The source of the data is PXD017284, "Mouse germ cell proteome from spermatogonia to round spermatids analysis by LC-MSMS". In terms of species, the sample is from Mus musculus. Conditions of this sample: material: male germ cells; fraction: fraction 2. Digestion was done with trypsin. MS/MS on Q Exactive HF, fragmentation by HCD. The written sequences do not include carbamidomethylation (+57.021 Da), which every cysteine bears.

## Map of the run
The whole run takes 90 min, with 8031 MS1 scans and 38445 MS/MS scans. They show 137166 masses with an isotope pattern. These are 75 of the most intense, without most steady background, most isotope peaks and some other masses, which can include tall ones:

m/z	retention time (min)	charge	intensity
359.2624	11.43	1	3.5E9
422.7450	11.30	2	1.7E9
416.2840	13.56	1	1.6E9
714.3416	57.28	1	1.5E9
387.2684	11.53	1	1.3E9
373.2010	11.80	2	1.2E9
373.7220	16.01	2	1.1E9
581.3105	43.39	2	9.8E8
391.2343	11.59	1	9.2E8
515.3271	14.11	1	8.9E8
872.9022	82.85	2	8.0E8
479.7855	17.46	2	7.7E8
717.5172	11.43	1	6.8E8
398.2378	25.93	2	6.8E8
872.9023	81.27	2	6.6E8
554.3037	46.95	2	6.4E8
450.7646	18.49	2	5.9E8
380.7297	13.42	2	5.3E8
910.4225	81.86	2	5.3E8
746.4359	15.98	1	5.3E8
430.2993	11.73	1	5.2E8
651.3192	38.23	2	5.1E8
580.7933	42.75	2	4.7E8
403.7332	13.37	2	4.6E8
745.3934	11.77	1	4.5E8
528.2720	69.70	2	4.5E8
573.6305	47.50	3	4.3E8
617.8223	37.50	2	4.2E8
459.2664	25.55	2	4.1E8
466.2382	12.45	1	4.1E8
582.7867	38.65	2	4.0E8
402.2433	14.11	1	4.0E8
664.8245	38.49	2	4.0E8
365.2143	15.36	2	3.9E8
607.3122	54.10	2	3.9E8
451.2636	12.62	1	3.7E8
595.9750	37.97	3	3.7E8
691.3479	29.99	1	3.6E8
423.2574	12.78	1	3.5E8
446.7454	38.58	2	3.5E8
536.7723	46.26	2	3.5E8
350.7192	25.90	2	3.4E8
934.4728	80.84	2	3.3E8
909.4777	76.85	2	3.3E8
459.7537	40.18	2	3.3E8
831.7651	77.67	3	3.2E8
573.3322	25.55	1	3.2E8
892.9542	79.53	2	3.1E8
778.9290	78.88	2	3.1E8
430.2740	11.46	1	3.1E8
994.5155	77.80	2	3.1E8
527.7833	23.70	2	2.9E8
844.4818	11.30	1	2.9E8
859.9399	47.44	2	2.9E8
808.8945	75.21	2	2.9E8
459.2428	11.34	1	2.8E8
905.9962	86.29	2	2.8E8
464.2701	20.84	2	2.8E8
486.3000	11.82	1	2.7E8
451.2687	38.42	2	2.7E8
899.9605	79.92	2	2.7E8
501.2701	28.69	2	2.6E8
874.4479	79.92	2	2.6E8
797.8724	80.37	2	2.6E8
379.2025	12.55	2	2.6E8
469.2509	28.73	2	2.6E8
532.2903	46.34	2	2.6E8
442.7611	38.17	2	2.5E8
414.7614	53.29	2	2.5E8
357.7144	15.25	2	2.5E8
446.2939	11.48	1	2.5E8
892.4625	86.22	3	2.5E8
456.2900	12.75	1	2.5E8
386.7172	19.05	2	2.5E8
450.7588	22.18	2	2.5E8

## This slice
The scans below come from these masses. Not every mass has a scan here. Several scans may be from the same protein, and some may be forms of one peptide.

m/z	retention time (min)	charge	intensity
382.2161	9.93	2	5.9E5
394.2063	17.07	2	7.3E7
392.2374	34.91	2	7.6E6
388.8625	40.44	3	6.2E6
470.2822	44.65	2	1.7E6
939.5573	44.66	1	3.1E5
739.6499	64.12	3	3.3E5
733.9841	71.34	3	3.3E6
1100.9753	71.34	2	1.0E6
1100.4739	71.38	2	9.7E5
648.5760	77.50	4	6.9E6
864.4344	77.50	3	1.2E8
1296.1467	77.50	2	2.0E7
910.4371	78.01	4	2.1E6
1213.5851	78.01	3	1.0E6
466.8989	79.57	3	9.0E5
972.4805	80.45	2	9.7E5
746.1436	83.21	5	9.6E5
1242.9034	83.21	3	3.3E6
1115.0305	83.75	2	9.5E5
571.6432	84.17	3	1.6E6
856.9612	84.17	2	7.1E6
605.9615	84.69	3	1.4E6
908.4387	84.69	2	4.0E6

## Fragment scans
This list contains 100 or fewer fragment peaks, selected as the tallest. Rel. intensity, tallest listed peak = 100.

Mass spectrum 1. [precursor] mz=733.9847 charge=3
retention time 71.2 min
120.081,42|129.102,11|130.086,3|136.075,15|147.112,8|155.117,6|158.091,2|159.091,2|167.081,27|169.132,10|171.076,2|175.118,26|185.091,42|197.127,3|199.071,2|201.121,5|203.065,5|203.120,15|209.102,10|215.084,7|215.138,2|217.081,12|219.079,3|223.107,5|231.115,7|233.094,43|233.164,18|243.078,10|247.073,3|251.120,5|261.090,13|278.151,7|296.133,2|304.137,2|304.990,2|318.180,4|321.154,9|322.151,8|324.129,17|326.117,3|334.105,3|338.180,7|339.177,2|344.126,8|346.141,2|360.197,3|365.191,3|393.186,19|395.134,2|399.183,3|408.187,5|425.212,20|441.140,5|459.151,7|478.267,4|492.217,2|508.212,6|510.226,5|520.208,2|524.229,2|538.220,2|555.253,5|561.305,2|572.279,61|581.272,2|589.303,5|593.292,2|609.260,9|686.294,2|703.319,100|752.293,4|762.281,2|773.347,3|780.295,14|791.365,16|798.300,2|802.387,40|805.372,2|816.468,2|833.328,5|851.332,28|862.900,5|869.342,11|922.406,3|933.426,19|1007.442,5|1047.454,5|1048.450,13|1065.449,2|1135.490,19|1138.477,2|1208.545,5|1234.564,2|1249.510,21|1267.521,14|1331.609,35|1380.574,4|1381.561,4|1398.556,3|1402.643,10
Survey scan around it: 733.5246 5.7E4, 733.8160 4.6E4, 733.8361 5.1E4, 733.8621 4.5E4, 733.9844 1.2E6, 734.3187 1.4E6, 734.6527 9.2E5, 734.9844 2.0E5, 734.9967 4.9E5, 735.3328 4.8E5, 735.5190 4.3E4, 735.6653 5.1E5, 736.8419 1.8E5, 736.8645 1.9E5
Peak labels:
175.118 y1 +R
338.180 y2 +Y
425.212 y3 +S
572.279 y4 +F
703.319 y5 +M
802.387 y6 +V
933.426 y7 +M
1048.450 y8 +D
1135.490 y9 +S
1234.564 y10 +V
1331.609 y11 +P
1402.643 y12 +A
261.090 b2 +EM
798.300 b7
869.342 b8 +A
1267.521 b12
1398.556 b13 +M
158.091 y1-NH3
321.154 y2-NH3
408.187 y3-NH3
555.253 y4-NH3
686.294 y5-NH3
393.186 y6-NH3(2+)
609.260 y10-NH3(2+)
243.078 b2-H2O
344.126 b3-H2O
459.151 b4-H2O
780.295 b7-H2O
851.332 b8-H2O
1047.454 b10-H2O
524.229 b10-H2O(2+)
1249.510 b12-H2O
233.094 a2
167.081 internal PS-H2O
169.132 internal PV-CO
185.091 internal PS
197.127 internal PV
199.071 internal TD-H2O
203.065 internal SD
203.120 internal MV-CO
209.102 internal HA
217.081 internal TD
219.079 internal DM-CO
231.115 internal MV
247.073 internal DM
296.133 internal SHA
304.137 internal PSH-H2O
322.151 internal PSH
334.105 internal SDM
346.141 internal DMV
399.183 internal PVSD
589.303 internal PSHAPV
120.081 Imm-F
136.075 Imm-Y
Candidates: {"EMTDPSHAPVSDMVMFSYR": 0.99}
Protein: Bifunctional polynucleotide phosphatase/kinase (Pnkp, Q9JLV6)

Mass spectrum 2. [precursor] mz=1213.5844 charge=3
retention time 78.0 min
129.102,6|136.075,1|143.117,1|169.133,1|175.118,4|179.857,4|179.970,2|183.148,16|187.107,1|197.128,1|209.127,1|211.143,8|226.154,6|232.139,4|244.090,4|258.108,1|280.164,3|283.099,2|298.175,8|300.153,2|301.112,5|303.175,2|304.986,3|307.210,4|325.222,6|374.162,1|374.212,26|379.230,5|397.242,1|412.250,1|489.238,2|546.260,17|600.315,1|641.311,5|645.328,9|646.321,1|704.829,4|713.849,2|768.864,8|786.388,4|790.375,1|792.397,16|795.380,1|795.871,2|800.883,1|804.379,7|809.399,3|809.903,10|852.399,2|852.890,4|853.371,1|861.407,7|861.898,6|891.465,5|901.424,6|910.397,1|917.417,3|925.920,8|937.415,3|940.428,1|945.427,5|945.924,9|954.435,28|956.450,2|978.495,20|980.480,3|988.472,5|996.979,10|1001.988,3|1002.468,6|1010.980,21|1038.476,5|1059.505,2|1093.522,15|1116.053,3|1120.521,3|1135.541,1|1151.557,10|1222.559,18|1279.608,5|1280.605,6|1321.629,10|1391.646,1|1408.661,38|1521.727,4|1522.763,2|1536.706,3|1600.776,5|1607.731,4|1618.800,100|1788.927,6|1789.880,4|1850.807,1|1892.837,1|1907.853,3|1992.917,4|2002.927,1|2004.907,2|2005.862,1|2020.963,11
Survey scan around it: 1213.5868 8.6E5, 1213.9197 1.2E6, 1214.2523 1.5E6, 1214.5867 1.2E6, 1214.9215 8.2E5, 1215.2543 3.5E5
Peak labels:
175.118 y1 +R
232.139 y2 +G
303.175 y3 +A
374.212 y4 +A
489.238 y5 +D
546.260 y6 +G
645.328 y7 +V
792.397 y8 +F
891.465 y9 +V
978.495 y10 +S
1093.522 y11 +D
1222.559 y12 +E
1321.629 y13 +V
1521.727 y15 +IS
1618.800 y16 +P
809.903 y16(2+)
1788.927 y18 +GI
226.154 b2 +KP
325.222 b3 +V
412.250 b4 +S
600.315 b6 +GM
786.388 b7 +W
901.424 b8 +D
1038.476 b9 +H
1151.557 b10 +L
1279.608 b11 +Q
1408.661 b12 +E
704.829 b12(2+)
1536.706 b13 +Q
768.864 b13(2+)
804.379 b14(2+) +A
861.407 b15(2+) +N
925.920 b16(2+) +E
1907.853 b17 +G
954.435 b17(2+)
2020.963 b18 +I
1010.980 b18(2+)
1059.505 b19(2+) +P
1116.053 b20(2+) +I
1600.776 y16-H2O
209.127 b2-NH3
307.210 b3-H2O
1391.646 b12-NH3
795.380 b14-H2O(2+)
795.871 b14-NH3(2+)
852.399 b15-H2O(2+)
852.890 b15-NH3(2+)
917.417 b16-NH3(2+)
945.427 b17-H2O(2+)
945.924 b17-NH3(2+)
2002.927 b18-H2O
1002.468 b18-NH3(2+)
169.133 internal PV-CO
183.148 internal IP-CO
187.107 internal VS
197.128 internal PV
211.143 internal IP
244.090 internal NE
258.108 internal QE
280.164 internal PIS-H2O
298.175 internal PIS
300.153 internal EGI
301.112 internal NEG
397.242 internal PISV
641.311 internal PISVED
1280.605 b11 M+1
Candidates: {"KPVSGMWDHLQEQANEGIPISVEDSVFVGDAAGR": 0.99}
Protein: Bifunctional polynucleotide phosphatase/kinase (Pnkp, Q9JLV6)

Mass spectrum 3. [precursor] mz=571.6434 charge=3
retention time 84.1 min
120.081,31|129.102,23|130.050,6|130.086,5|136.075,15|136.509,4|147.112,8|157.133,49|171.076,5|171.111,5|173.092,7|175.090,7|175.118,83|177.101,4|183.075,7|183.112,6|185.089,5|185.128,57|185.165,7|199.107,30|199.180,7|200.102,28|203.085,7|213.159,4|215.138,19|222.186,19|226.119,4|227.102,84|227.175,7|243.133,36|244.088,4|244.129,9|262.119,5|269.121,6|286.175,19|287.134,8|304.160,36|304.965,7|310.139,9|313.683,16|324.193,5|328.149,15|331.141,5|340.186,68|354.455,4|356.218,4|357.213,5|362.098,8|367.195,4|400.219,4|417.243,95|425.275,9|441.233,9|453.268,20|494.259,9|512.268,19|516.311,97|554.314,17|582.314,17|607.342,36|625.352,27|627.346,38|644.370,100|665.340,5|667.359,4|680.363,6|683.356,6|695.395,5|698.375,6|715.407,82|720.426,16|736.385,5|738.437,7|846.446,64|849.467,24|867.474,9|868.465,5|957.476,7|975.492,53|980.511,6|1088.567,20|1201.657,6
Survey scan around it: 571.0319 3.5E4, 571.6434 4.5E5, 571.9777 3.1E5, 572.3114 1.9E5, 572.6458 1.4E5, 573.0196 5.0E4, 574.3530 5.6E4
Peak labels:
175.118 y1 +R
304.160 y2 +E
417.243 y3 +L
516.311 y4 +V
644.370 y5 +Q
715.407 y6 +A
846.446 y7 +M
975.492 y8 +E
1088.567 y9 +L
1201.657 y10 +L
185.128 b2 +LA
286.175 b3 +T
512.268 b5 +PE
625.352 b6 +L
738.437 b7 +L
867.474 b8 +E
287.134 y2-NH3
400.219 y3-NH3
627.346 y5-NH3
313.683 y5-H2O(2+)
698.375 y6-NH3
957.476 y8-H2O
494.259 b5-H2O
607.342 b6-H2O
720.426 b7-H2O
849.467 b8-H2O
980.511 b9-H2O
157.133 a2
171.111 internal TP-CO
173.092 internal AT
175.090 internal MA-CO
185.165 internal VL-CO
199.107 internal TP
199.180 internal LL-CO
200.102 internal AQ
203.085 internal MA
213.159 internal VL
215.138 internal EL-CO
227.102 internal PE
227.175 internal LL
243.133 internal EL
310.139 internal TPE-H2O
328.149 internal TPE
331.141 internal MAQ
340.186 internal PEL
356.218 internal ELL
441.233 internal TPEL
453.268 internal PELL
582.314 internal PELLE
Candidates: {"LATPELLEMAQVLER": 0.99}
Protein: eEF1A lysine and N-terminal methyltransferase (Mettl13, Q91YR5)

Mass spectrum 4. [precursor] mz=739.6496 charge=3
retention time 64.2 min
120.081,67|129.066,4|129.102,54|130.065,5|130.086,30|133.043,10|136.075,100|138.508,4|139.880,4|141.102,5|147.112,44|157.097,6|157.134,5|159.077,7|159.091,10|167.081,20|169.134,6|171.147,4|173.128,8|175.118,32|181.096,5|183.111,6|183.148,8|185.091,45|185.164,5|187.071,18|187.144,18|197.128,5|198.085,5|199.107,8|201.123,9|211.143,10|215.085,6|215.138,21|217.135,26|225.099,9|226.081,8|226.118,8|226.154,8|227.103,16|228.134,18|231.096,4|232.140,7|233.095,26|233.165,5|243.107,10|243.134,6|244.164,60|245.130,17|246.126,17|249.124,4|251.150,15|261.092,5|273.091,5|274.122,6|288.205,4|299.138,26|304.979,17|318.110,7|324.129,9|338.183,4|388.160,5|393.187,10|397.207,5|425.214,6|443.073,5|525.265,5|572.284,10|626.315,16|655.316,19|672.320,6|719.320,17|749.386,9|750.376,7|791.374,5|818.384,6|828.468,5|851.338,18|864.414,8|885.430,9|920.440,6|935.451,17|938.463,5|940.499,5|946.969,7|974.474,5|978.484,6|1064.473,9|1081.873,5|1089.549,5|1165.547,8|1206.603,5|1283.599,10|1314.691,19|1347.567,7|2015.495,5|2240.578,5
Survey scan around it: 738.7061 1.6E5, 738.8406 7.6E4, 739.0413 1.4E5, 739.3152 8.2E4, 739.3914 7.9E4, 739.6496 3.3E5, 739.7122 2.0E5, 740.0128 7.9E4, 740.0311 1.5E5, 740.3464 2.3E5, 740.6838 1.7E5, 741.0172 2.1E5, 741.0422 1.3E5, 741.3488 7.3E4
Peak labels:
175.118 y1 +R
338.183 y2 +Y
425.214 y3 +S
572.284 y4 +F
719.320 y5 +M[+15.9949]
818.384 y6 +V
1064.473 y8 +DM
261.092 b2 +EM
885.430 y7-CH4SO
851.338 b8-H2O
233.095 a2
393.187 internal PSHA
120.081 Imm-F
136.075 Imm-Y
Candidates: {"EMTDPSHAPVSDMVM[+15.9949]FSYR isolated at M+1": 0.90}
Protein: Bifunctional polynucleotide phosphatase/kinase (Pnkp, Q9JLV6)

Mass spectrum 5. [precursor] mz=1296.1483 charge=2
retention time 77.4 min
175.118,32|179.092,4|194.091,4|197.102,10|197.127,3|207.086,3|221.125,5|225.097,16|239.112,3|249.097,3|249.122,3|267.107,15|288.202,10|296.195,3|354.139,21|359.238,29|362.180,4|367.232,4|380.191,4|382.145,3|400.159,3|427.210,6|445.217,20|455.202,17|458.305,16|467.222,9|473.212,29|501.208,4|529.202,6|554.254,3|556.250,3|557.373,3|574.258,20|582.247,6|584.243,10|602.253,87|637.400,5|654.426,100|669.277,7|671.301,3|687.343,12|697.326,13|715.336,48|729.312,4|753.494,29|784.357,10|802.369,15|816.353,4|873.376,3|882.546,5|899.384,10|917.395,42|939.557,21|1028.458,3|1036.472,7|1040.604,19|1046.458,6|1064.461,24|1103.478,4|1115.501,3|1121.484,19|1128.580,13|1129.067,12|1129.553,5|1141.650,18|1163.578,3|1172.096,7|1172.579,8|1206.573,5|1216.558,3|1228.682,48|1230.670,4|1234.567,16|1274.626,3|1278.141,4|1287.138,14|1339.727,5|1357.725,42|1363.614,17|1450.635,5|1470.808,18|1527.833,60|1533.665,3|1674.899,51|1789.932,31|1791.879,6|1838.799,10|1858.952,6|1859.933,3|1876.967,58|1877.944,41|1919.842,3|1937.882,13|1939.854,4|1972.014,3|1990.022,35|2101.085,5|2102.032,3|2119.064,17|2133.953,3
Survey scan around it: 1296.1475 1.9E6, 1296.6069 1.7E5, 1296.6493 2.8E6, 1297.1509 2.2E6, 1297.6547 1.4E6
Peak labels:
175.118 y1 +R
288.202 y2 +I
359.238 y3 +A
458.305 y4 +V
557.373 y5 +V
654.426 y6 +P
753.494 y7 +V
939.557 y9 +GE
1040.604 y10 +T
1141.650 y11 +T
1228.682 y12 +S
1357.725 y13 +E
1470.808 y14 +L
1527.833 y15 +G
1674.899 y16 +F
1789.932 y17 +D
1876.967 y18 +S
1990.022 y19 +L
2119.064 y20 +E
1128.580 y21(2+) +H
1172.096 y22(2+) +S
249.122 b2 +TF
473.212 b4 +SH
602.253 b5 +E
715.336 b6 +L
802.369 b7 +S
917.395 b8 +D
1064.461 b9 +F
1121.484 b10 +G
1234.567 b11 +L
1363.614 b12 +E
1450.635 b13 +S
1838.799 b17
1937.882 b18 +V
637.400 y6-NH3
1858.952 y18-H2O
1859.933 y18-NH3
1972.014 y19-H2O
2101.085 y20-H2O
1163.578 y22-NH3(2+)
455.202 b4-H2O
584.243 b5-H2O
697.326 b6-H2O
784.357 b7-H2O
899.384 b8-H2O
1046.458 b9-H2O
1103.478 b10-H2O
1216.558 b11-H2O
1533.665 b14-H2O
1919.842 b18-H2O
221.125 a2
445.217 a4
574.258 a5
687.343 a6
1036.472 a9
1206.573 a11
1287.138 precursor-H2O(2+)
197.102 internal SH-CO
197.127 internal VP
207.086 internal SH-H2O
225.097 internal SH
239.112 internal HE-CO
249.097 internal HE-H2O
267.107 internal HE
296.195 internal VPV
354.139 internal SHE
362.180 internal HEL-H2O
367.232 internal PVVA
380.191 internal HEL
467.222 internal SHEL
501.208 internal FSHE
Candidates: {"TFSHELSDFGLESTTGEVPVVAIR": 0.99}
Protein: Protein disulfide-isomerase A3 (Pdia3, P27773)

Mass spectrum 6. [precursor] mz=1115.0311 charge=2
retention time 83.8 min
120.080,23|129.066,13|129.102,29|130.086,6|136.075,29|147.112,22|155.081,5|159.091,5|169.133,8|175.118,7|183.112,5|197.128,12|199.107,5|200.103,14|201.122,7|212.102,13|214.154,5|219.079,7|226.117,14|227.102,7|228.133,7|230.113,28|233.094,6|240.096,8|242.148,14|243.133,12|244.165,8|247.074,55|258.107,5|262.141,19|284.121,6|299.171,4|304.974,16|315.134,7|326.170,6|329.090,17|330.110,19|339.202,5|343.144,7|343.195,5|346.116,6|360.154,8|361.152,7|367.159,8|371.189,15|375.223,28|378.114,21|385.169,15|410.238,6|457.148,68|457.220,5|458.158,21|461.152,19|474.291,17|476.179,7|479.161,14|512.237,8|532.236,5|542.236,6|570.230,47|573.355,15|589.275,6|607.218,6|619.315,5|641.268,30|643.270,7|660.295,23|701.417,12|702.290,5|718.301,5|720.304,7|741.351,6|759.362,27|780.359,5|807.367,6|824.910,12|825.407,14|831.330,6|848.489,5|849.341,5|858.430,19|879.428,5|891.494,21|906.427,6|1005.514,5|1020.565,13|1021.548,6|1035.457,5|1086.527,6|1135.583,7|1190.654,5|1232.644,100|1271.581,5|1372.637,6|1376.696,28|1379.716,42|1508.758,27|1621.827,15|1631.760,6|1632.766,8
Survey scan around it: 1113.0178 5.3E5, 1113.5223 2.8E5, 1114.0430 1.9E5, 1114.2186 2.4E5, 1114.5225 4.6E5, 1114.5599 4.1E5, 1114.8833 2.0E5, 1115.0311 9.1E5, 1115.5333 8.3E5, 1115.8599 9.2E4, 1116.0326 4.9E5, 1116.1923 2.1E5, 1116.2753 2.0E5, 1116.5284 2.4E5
Peak labels:
147.112 y1 +K
262.141 y2 +D
375.223 y3 +L
474.291 y4 +V
573.355 y5 +V
701.417 y6 +Q
848.489 y7 +F
1020.565 y9 +AT
1135.583 y10 +D
1232.644 y11 +P
1379.716 y12 +F
1508.758 y13 +E
1621.827 y14 +L
247.074 b2 +MD
378.114 b3 +M
479.161 b4 +T
607.218 b5 +Q
720.304 b6 +L
849.341 b7 +E
129.102 y1-H2O
130.086 y1-NH3
461.152 b4-H2O
702.290 b6-H2O
831.330 b7-H2O
219.079 a2
284.121 internal PDA
343.144 internal MTQ-H2O
343.195 internal TQL
360.154 internal FPD
361.152 internal MTQ
371.189 internal QLE
385.169 internal PDAT
476.179 internal DMTQ
532.236 internal PDATF
660.295 internal PDATFQ
120.080 Imm-F
Candidates: {"MDMTQLEFPDATFQVVLDK isolated at M+1": 0.99}
Protein: eEF1A lysine and N-terminal methyltransferase (Mettl13, Q91YR5)

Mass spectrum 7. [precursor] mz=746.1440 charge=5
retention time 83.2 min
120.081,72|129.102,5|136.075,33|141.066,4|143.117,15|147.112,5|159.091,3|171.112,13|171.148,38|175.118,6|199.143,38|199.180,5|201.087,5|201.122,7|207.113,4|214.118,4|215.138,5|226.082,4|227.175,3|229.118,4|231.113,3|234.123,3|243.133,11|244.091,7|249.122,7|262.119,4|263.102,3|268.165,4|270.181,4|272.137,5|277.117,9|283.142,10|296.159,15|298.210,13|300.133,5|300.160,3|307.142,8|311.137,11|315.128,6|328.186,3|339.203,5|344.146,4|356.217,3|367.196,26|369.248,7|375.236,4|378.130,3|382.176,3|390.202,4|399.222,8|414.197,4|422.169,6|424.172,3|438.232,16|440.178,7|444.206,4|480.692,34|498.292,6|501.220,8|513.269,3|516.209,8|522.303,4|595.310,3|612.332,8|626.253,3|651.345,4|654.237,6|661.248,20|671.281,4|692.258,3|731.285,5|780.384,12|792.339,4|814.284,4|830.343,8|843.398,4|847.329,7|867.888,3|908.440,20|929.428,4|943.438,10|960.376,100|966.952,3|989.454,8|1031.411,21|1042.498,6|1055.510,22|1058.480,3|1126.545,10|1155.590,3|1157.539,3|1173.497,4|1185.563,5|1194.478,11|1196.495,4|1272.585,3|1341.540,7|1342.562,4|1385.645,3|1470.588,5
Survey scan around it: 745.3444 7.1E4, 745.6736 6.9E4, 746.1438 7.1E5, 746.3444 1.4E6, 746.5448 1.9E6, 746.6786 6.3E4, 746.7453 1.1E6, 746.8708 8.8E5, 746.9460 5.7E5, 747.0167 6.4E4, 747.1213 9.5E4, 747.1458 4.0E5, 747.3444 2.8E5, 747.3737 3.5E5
Peak labels:
147.112 y1 +K
307.142 y2 +C
444.206 y3 +H
501.220 y4 +G
661.248 y5 +C
847.329 y6 +W
424.172 y6(2+)
960.376 y7 +P[+15.9949]
480.692 y7(2+)
1031.411 y8 +A
516.209 y8(2+)
1194.478 y9 +Y
1341.540 y10 +F
671.281 y10(2+)
1470.588 y11 +E
792.339 y12(2+) +I
199.143 b2 +VV
298.210 b3 +V
369.248 b4 +A
498.292 b5 +E
612.332 b6 +N
989.454 b9 +FDD
129.102 y1-H2O
595.310 b6-NH3
171.148 a2
143.117 internal VA-CO
171.112 internal VA
199.180 internal LI-CO
201.087 internal AE
201.122 internal DI-CO
214.118 internal VN
215.138 internal IE-CO
226.082 internal EN-H2O
227.175 internal LI
229.118 internal DI
234.123 internal NF-CO
243.133 internal IE
244.091 internal EN
249.122 internal EF-CO
262.119 internal NF
263.102 internal FD
270.181 internal VVA
272.137 internal P[+15.9949]W-CO
277.117 internal EF
283.142 internal FY-CO
300.133 internal P[+15.9949]W
311.137 internal FY
315.128 internal AEN
328.186 internal DIV
344.146 internal DDI
356.217 internal LIE
378.130 internal FDD
382.176 internal FYA
390.202 internal IEF
399.222 internal VVAE
414.197 internal VAEN
422.169 internal EFY-H2O
440.178 internal EFY
120.081 Imm-F
136.075 Imm-Y
159.091 Imm-W
Candidates: {"VVVAENFDDIVNEEDKDVLIEFYAP[+15.9949]WCGHCK": 0.90}
Protein: Protein disulfide-isomerase A3 (Pdia3, P27773)

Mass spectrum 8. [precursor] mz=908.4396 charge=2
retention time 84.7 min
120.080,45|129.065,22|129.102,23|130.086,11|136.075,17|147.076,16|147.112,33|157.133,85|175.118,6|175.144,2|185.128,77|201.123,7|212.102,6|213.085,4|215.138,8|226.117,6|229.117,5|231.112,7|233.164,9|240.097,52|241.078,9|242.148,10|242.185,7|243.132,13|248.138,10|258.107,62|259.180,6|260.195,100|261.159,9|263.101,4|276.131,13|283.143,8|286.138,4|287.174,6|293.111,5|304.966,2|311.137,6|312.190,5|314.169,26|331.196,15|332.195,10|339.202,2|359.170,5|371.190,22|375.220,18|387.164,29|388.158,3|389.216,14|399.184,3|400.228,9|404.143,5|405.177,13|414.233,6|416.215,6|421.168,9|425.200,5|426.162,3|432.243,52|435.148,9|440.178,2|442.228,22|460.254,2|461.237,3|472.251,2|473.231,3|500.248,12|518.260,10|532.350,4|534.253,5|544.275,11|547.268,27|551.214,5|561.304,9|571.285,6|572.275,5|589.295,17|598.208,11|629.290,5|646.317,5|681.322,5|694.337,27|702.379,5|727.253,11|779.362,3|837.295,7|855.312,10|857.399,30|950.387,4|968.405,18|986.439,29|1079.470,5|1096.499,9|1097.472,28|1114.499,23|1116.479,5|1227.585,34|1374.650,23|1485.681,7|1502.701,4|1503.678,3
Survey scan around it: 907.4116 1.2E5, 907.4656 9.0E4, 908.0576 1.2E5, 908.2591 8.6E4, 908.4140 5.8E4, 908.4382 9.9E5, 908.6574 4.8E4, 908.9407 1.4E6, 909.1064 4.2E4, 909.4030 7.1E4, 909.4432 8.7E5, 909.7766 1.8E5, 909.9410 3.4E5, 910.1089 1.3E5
Peak labels:
147.112 y1 +K
260.195 y2 +L
375.220 y3 +N[+0.9840]
432.243 y4 +G
547.268 y5 +D
694.337 y6 +F
857.399 y7 +Y
986.439 y8 +E
1114.499 y9 +Q
1227.585 y10 +L
1374.650 y11 +F
1502.701 y12 +Q
185.128 b2 +AL
314.169 b3 +E
442.228 b4 +Q
589.295 b5 +F
702.379 b6 +L
129.102 y1-H2O
130.086 y1-NH3
242.185 y2-H2O
414.233 y4-H2O
1097.472 y9-NH3
1485.681 y12-NH3
425.200 b4-NH3
571.285 b5-H2O
157.133 a2
201.123 internal N[+0.9840]L-CO
215.138 internal LE-CO
229.117 internal N[+0.9840]L
233.164 internal FL-CO
240.097 internal EQ-H2O
242.148 internal LQ
243.132 internal LE
248.138 internal QF-CO
258.107 internal EQ
261.159 internal FL
263.101 internal FD
276.131 internal QF
283.143 internal YF-CO
286.138 internal GN[+0.9840]L
293.111 internal EY
311.137 internal YF
371.190 internal LEQ
387.164 internal EQF-H2O
389.216 internal QFL
405.177 internal EQF
421.168 internal QEY
426.162 internal YFD
435.148 internal FDGN[+0.9840]
440.178 internal EYF
518.260 internal LEQF
534.253 internal LQEY
120.080 Imm-F
136.075 Imm-Y
Candidates: {"ALEQFLQEYFDGN[+0.9840]LK": 0.99}
Protein: Protein disulfide-isomerase A3 (Pdia3, P27773)

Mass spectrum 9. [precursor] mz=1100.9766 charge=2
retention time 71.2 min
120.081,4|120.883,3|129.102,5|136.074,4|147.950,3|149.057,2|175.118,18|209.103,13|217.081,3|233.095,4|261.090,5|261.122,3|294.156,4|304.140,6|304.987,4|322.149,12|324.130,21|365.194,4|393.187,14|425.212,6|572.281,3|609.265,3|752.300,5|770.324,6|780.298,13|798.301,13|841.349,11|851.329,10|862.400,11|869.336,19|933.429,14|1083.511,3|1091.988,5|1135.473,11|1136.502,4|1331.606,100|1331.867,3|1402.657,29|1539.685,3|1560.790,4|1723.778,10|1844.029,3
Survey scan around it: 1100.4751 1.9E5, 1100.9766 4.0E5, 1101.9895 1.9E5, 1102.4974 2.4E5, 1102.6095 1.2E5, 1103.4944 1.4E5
Peak labels:
175.118 y1 +R
425.212 y3 +SY
572.281 y4 +F
933.429 y7 +MVM
1135.473 y9 +SD
1331.606 y11 +PV
1402.657 y12 +A
1539.685 y13 +H
1723.778 y15 +PS
862.400 y15(2+)
261.090 b2 +EM
798.301 b7
869.336 b8 +A
609.265 y10-NH3(2+)
780.298 b7-H2O
851.329 b8-H2O
233.095 a2
841.349 a8
209.103 internal HA
217.081 internal TD
304.140 internal PSH-H2O
322.149 internal PSH
393.187 internal PSHA
120.081 Imm-F
136.074 Imm-Y
Candidates: {"EMTDPSHAPVSDMVMFSYR isolated at M+1": 0.99}
Protein: Bifunctional polynucleotide phosphatase/kinase (Pnkp, Q9JLV6)

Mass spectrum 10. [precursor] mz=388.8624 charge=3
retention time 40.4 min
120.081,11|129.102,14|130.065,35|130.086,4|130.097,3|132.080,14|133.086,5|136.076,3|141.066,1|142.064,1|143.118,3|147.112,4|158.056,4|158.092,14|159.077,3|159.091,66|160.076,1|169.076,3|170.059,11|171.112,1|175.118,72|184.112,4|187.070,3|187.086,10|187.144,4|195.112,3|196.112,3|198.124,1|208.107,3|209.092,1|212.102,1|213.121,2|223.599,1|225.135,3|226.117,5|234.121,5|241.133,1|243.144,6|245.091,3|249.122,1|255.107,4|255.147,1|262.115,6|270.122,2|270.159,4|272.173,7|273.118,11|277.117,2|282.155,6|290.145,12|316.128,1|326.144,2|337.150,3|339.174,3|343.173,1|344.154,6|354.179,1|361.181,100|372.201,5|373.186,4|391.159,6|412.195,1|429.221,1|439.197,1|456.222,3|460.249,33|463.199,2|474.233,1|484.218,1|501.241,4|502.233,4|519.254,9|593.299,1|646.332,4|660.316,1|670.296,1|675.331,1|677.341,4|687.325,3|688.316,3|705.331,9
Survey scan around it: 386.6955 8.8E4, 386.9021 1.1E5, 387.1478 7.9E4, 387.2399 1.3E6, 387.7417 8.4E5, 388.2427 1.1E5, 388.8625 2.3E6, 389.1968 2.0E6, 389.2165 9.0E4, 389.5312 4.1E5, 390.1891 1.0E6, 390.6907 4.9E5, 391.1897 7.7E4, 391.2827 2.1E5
Peak labels:
175.118 y1 +R
290.145 y2 +D
361.181 y3 +A
460.249 y4 +V
646.332 y5 +W
243.144 b2 +KN
519.254 b4 +FE
705.331 b5 +W
158.092 y1-NH3
273.118 y2-NH3
343.173 y3-H2O
344.154 y3-NH3
225.135 b2-H2O
226.117 b2-NH3
372.201 b3-H2O
373.186 b3-NH3
501.241 b4-H2O
687.325 b5-H2O
429.221 b7-H2O(2+)
677.341 a5
143.118 internal VA-CO
159.077 internal AD-CO
171.112 internal VA
187.070 internal AD
249.122 internal FE-CO
277.117 internal FE
316.128 internal EW
391.159 internal NFE
120.081 Imm-F
159.091 Imm-W
Candidates: {"KNFEWVADR": 0.99}
Protein: Bifunctional phosphoribosylaminoimidazole carboxylase/phosphoribosylaminoimidazole succinocarboxamide synthetase (Paics, Q9DCL9)

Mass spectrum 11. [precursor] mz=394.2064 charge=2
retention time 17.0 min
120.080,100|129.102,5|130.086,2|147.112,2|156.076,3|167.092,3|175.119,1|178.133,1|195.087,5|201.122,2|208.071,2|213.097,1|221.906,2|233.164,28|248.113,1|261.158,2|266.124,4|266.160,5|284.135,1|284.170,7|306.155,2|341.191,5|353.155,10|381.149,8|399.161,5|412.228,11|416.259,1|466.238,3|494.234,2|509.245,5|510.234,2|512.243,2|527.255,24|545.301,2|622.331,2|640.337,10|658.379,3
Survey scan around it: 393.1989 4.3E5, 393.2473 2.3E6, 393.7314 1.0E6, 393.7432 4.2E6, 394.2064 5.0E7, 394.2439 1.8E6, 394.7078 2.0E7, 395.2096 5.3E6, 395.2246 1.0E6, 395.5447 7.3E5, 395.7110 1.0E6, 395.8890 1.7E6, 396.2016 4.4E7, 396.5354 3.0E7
Peak labels:
147.112 y1 +K
284.170 y2 +H
341.191 y3 +G
412.228 y4 +A
527.255 y5 +D
640.337 y6 +L
261.158 b2 +FL
129.102 y1-H2O
130.086 y1-NH3
266.160 y2-H2O
509.245 y5-H2O
622.331 y6-H2O
233.164 a2
167.092 internal GH-CO
195.087 internal GH
266.124 internal AGH
381.149 internal DAGH
120.080 Imm-F
Candidates: {"FLDAGHK": 0.99}
Protein: Protein disulfide-isomerase A3 (Pdia3, P27773)

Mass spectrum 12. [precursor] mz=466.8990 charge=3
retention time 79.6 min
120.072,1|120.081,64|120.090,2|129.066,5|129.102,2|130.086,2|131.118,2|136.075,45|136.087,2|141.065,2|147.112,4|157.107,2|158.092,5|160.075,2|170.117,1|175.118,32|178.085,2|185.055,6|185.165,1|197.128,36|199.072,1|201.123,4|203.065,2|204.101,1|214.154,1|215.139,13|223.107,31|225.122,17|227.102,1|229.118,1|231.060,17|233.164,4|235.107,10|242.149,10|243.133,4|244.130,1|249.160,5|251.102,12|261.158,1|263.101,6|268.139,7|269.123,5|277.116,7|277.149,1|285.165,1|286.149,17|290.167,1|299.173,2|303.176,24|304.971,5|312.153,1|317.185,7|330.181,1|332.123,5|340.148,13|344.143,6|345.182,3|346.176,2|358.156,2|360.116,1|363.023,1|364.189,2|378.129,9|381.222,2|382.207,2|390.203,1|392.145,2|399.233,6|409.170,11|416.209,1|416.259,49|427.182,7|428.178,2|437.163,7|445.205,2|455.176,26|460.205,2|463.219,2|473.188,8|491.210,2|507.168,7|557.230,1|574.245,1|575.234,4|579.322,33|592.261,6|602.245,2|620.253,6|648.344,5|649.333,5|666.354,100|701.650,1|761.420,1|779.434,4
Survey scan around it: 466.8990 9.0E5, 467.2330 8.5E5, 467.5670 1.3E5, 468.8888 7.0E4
Peak labels:
175.118 y1 +R
303.176 y2 +Q
416.259 y3 +L
579.322 y4 +Y
290.167 y4(2+)
666.354 y5 +S
779.434 y6 +I
243.133 b2 +EL
358.156 b3 +N[+0.9840]
473.188 b4 +D
620.253 b5 +F
157.107 y1-H2O
158.092 y1-NH3
285.165 y2-H2O
286.149 y2-NH3
399.233 y3-NH3
648.344 y5-H2O
649.333 y5-NH3
761.420 y6-H2O
225.122 b2-H2O
340.148 b3-H2O
455.176 b4-H2O
602.245 b5-H2O
215.139 a2
592.261 a5
201.123 internal IS
203.065 internal N[+0.9840]D-CO
214.154 internal LQ-CO
223.107 internal SY-CO
229.118 internal LN[+0.9840]
231.060 internal N[+0.9840]D
233.164 internal FI-CO
235.107 internal DF-CO
242.149 internal LQ
251.102 internal SY
261.158 internal FI
263.101 internal DF
344.143 internal LN[+0.9840]D
378.129 internal N[+0.9840]DF
463.219 internal DFIS
491.210 internal LN[+0.9840]DF
120.081 Imm-F
136.075 Imm-Y
Candidates: {"ELN[+0.9840]DFISYLQR": 0.99}
Protein: Protein disulfide-isomerase A3 (Pdia3, P27773)

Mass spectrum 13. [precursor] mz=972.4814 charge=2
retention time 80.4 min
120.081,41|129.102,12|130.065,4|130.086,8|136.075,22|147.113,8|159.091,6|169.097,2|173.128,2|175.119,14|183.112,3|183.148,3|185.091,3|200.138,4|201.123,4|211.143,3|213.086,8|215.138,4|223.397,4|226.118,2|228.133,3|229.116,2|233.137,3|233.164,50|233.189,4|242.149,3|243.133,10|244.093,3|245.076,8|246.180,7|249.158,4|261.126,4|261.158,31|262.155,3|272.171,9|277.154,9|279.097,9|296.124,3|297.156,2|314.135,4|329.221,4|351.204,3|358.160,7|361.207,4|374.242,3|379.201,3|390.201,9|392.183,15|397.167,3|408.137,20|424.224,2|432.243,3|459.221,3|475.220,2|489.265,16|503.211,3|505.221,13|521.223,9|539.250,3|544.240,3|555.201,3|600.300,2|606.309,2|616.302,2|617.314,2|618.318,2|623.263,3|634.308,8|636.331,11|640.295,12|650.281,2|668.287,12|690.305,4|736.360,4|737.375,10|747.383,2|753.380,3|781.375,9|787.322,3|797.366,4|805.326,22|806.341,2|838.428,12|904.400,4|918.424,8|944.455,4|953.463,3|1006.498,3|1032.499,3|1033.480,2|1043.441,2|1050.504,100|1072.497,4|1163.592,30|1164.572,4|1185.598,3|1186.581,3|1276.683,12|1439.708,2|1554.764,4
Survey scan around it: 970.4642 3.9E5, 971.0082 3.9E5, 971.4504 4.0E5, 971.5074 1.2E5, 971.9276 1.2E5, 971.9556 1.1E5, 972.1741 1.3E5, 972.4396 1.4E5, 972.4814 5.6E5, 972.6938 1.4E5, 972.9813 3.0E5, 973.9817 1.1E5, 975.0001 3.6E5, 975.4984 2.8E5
Peak labels:
147.113 y1 +K
246.180 y2 +V
361.207 y3 +D
432.243 y4 +A
489.265 y5 +G
636.331 y6 +F
737.375 y7 +T
838.428 y8 +T
953.463 y9 +D
1050.504 y10 +P
1163.592 y11 +L
1276.683 y12 +L
1554.764 y14 +DY
261.158 b2 +FI
390.201 b3 +E
505.221 b4 +D
668.287 b5 +Y
781.375 b6 +L
129.102 y1-H2O
130.086 y1-NH3
618.318 y6-H2O
1032.499 y10-H2O
1033.480 y10-NH3
650.281 b5-H2O
233.164 a2
640.295 a5
753.380 a6
183.148 internal LP-CO
185.091 internal PD-CO
211.143 internal LP
213.086 internal PD
215.138 internal IE-CO
243.133 internal IE
244.093 internal GAD
245.076 internal ED
249.158 internal YL-CO
277.154 internal YL
279.097 internal DY
296.124 internal PDT-H2O
314.135 internal PDT
358.160 internal IED
392.183 internal DYL
408.137 internal EDY
521.223 internal IEDY
120.081 Imm-F
136.075 Imm-Y
Candidates: {"FIEDYLLPDTTFGADVK": 0.99}
Protein: 2'-5'-oligoadenylate synthase 1A (Oas1a, P11928)

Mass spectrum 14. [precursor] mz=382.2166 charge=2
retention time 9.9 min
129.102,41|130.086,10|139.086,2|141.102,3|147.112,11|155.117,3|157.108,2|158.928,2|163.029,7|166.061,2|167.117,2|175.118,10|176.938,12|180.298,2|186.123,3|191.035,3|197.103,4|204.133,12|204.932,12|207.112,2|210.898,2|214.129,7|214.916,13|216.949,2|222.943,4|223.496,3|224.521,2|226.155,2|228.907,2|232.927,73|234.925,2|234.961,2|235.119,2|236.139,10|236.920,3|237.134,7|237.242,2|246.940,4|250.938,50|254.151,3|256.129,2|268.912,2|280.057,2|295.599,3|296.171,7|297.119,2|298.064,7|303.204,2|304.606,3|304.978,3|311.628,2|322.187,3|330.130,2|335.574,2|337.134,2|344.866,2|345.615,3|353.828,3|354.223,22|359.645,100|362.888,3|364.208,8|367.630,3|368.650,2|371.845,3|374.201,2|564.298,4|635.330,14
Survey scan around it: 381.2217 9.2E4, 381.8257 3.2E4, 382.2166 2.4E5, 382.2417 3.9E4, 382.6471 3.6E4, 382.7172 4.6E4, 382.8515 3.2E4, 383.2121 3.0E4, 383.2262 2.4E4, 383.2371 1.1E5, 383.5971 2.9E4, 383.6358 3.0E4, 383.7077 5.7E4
Peak labels:
147.112 y1 +K
204.133 y2 +G
303.204 y3 +V
564.298 y6 +SSS
635.330 y7 +A
374.201 b4
129.102 y1-H2O
130.086 y1-NH3
186.123 y2-H2O
Candidates: {"KASSSVGK": 0.90}
Protein: Pre-mRNA 3'-end-processing factor FIP1 (Fip1l1, Q9D824)

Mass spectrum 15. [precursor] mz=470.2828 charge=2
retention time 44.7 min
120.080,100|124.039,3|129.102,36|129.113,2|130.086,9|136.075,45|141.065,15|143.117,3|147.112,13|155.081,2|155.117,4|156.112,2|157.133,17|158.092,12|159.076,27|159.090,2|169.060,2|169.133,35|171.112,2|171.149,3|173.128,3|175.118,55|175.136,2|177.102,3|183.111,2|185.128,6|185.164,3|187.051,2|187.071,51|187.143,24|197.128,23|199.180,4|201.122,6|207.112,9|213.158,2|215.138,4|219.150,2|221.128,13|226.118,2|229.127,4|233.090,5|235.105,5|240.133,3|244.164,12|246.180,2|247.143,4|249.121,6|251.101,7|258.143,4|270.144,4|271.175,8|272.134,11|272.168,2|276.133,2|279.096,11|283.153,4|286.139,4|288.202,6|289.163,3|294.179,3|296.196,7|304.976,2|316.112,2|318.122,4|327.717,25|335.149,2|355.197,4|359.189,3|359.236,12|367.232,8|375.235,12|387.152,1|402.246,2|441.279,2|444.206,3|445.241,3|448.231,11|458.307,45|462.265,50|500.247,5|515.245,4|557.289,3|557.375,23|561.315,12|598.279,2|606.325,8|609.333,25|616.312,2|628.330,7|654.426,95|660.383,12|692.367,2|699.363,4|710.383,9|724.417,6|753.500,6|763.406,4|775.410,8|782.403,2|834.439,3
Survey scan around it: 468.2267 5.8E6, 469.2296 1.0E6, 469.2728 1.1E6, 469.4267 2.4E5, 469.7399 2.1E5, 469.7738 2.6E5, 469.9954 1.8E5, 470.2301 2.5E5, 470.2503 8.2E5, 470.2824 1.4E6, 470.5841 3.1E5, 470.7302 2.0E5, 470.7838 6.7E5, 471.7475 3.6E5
Compared with scan 5, this peptide measures about 1651.73 Da lighter. The peaks in common include that scan's y1, y2, y3, y4, y5, y6 and y7. Moved by the same mass: that scan's b17 to 187.071 (b2 here).
Peak labels:
175.118 y1 +R
288.202 y2 +I
359.236 y3 +A
458.307 y4 +V
557.375 y5 +V
654.426 y6 +P
327.717 y6(2+)
753.500 y7 +V
187.071 b2 +GE
286.139 b3 +V
158.092 y1-NH3
271.175 y2-NH3
441.279 y4-NH3
169.060 b2-H2O
159.076 a2
258.143 a3
296.196 internal VPV
367.232 internal PVVA
129.113 Imm-R
Candidates: {"GEVPVVAIR": 0.99}
Protein: Protein disulfide-isomerase A3 (Pdia3, P27773)

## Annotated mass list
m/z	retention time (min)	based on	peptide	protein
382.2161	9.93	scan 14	KASSSVGK	Fip1l1
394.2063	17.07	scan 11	FLDAGHK	Pdia3
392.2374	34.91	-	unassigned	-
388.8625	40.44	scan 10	KNFEWVADR	Paics
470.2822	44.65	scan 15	GEVPVVAIR	Pdia3
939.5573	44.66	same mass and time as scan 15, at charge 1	GEVPVVAIR	Pdia3
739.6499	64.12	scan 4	EMTDPSHAPVSDMVM[+15.9949]FSYR isolated at M+1	Pnkp
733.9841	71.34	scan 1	EMTDPSHAPVSDMVMFSYR	Pnkp
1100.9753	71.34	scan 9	EMTDPSHAPVSDMVMFSYR isolated at M+1	Pnkp
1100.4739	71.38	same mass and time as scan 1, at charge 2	EMTDPSHAPVSDMVMFSYR	Pnkp
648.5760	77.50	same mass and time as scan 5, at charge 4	TFSHELSDFGLESTTGEVPVVAIR	Pdia3
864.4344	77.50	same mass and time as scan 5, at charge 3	TFSHELSDFGLESTTGEVPVVAIR	Pdia3
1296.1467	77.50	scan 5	TFSHELSDFGLESTTGEVPVVAIR	Pdia3
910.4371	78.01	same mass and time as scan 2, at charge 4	KPVSGMWDHLQEQANEGIPISVEDSVFVGDAAGR	Pnkp
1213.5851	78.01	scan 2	KPVSGMWDHLQEQANEGIPISVEDSVFVGDAAGR	Pnkp
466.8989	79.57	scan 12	ELN[+0.9840]DFISYLQR	Pdia3
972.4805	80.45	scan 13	FIEDYLLPDTTFGADVK	Oas1a
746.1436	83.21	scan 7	VVVAENFDDIVNEEDKDVLIEFYAP[+15.9949]WCGHCK	Pdia3
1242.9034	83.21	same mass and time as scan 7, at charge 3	VVVAENFDDIVNEEDKDVLIEFYAP[+15.9949]WCGHCK	Pdia3
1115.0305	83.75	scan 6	MDMTQLEFPDATFQVVLDK isolated at M+1	Mettl13
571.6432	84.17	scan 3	LATPELLEMAQVLER	Mettl13
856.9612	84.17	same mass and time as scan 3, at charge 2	LATPELLEMAQVLER	Mettl13
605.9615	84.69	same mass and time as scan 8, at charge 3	ALEQFLQEYFDGN[+0.9840]LK	Pdia3
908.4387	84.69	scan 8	ALEQFLQEYFDGN[+0.9840]LK	Pdia3

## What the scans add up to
- Scans 1, 2, 4 and 9: 2 peptides of Bifunctional polynucleotide phosphatase/kinase (Pnkp, Q9JLV6). These scans cover residues 259-292 and 464-482 of its 522 residues.
- Scans 3 and 6: 2 peptides of eEF1A lysine and N-terminal methyltransferase (Mettl13, Q91YR5). These scans cover residues 103-121 and 659-673 of its 698 residues.
- Scans 5, 7, 8, 11, 12 and 15: 6 peptides of Protein disulfide-isomerase A3 (Pdia3, P27773). These scans cover residues 290-296, 306-329, 348-362, 380-410 and 472-482 of its 505 residues.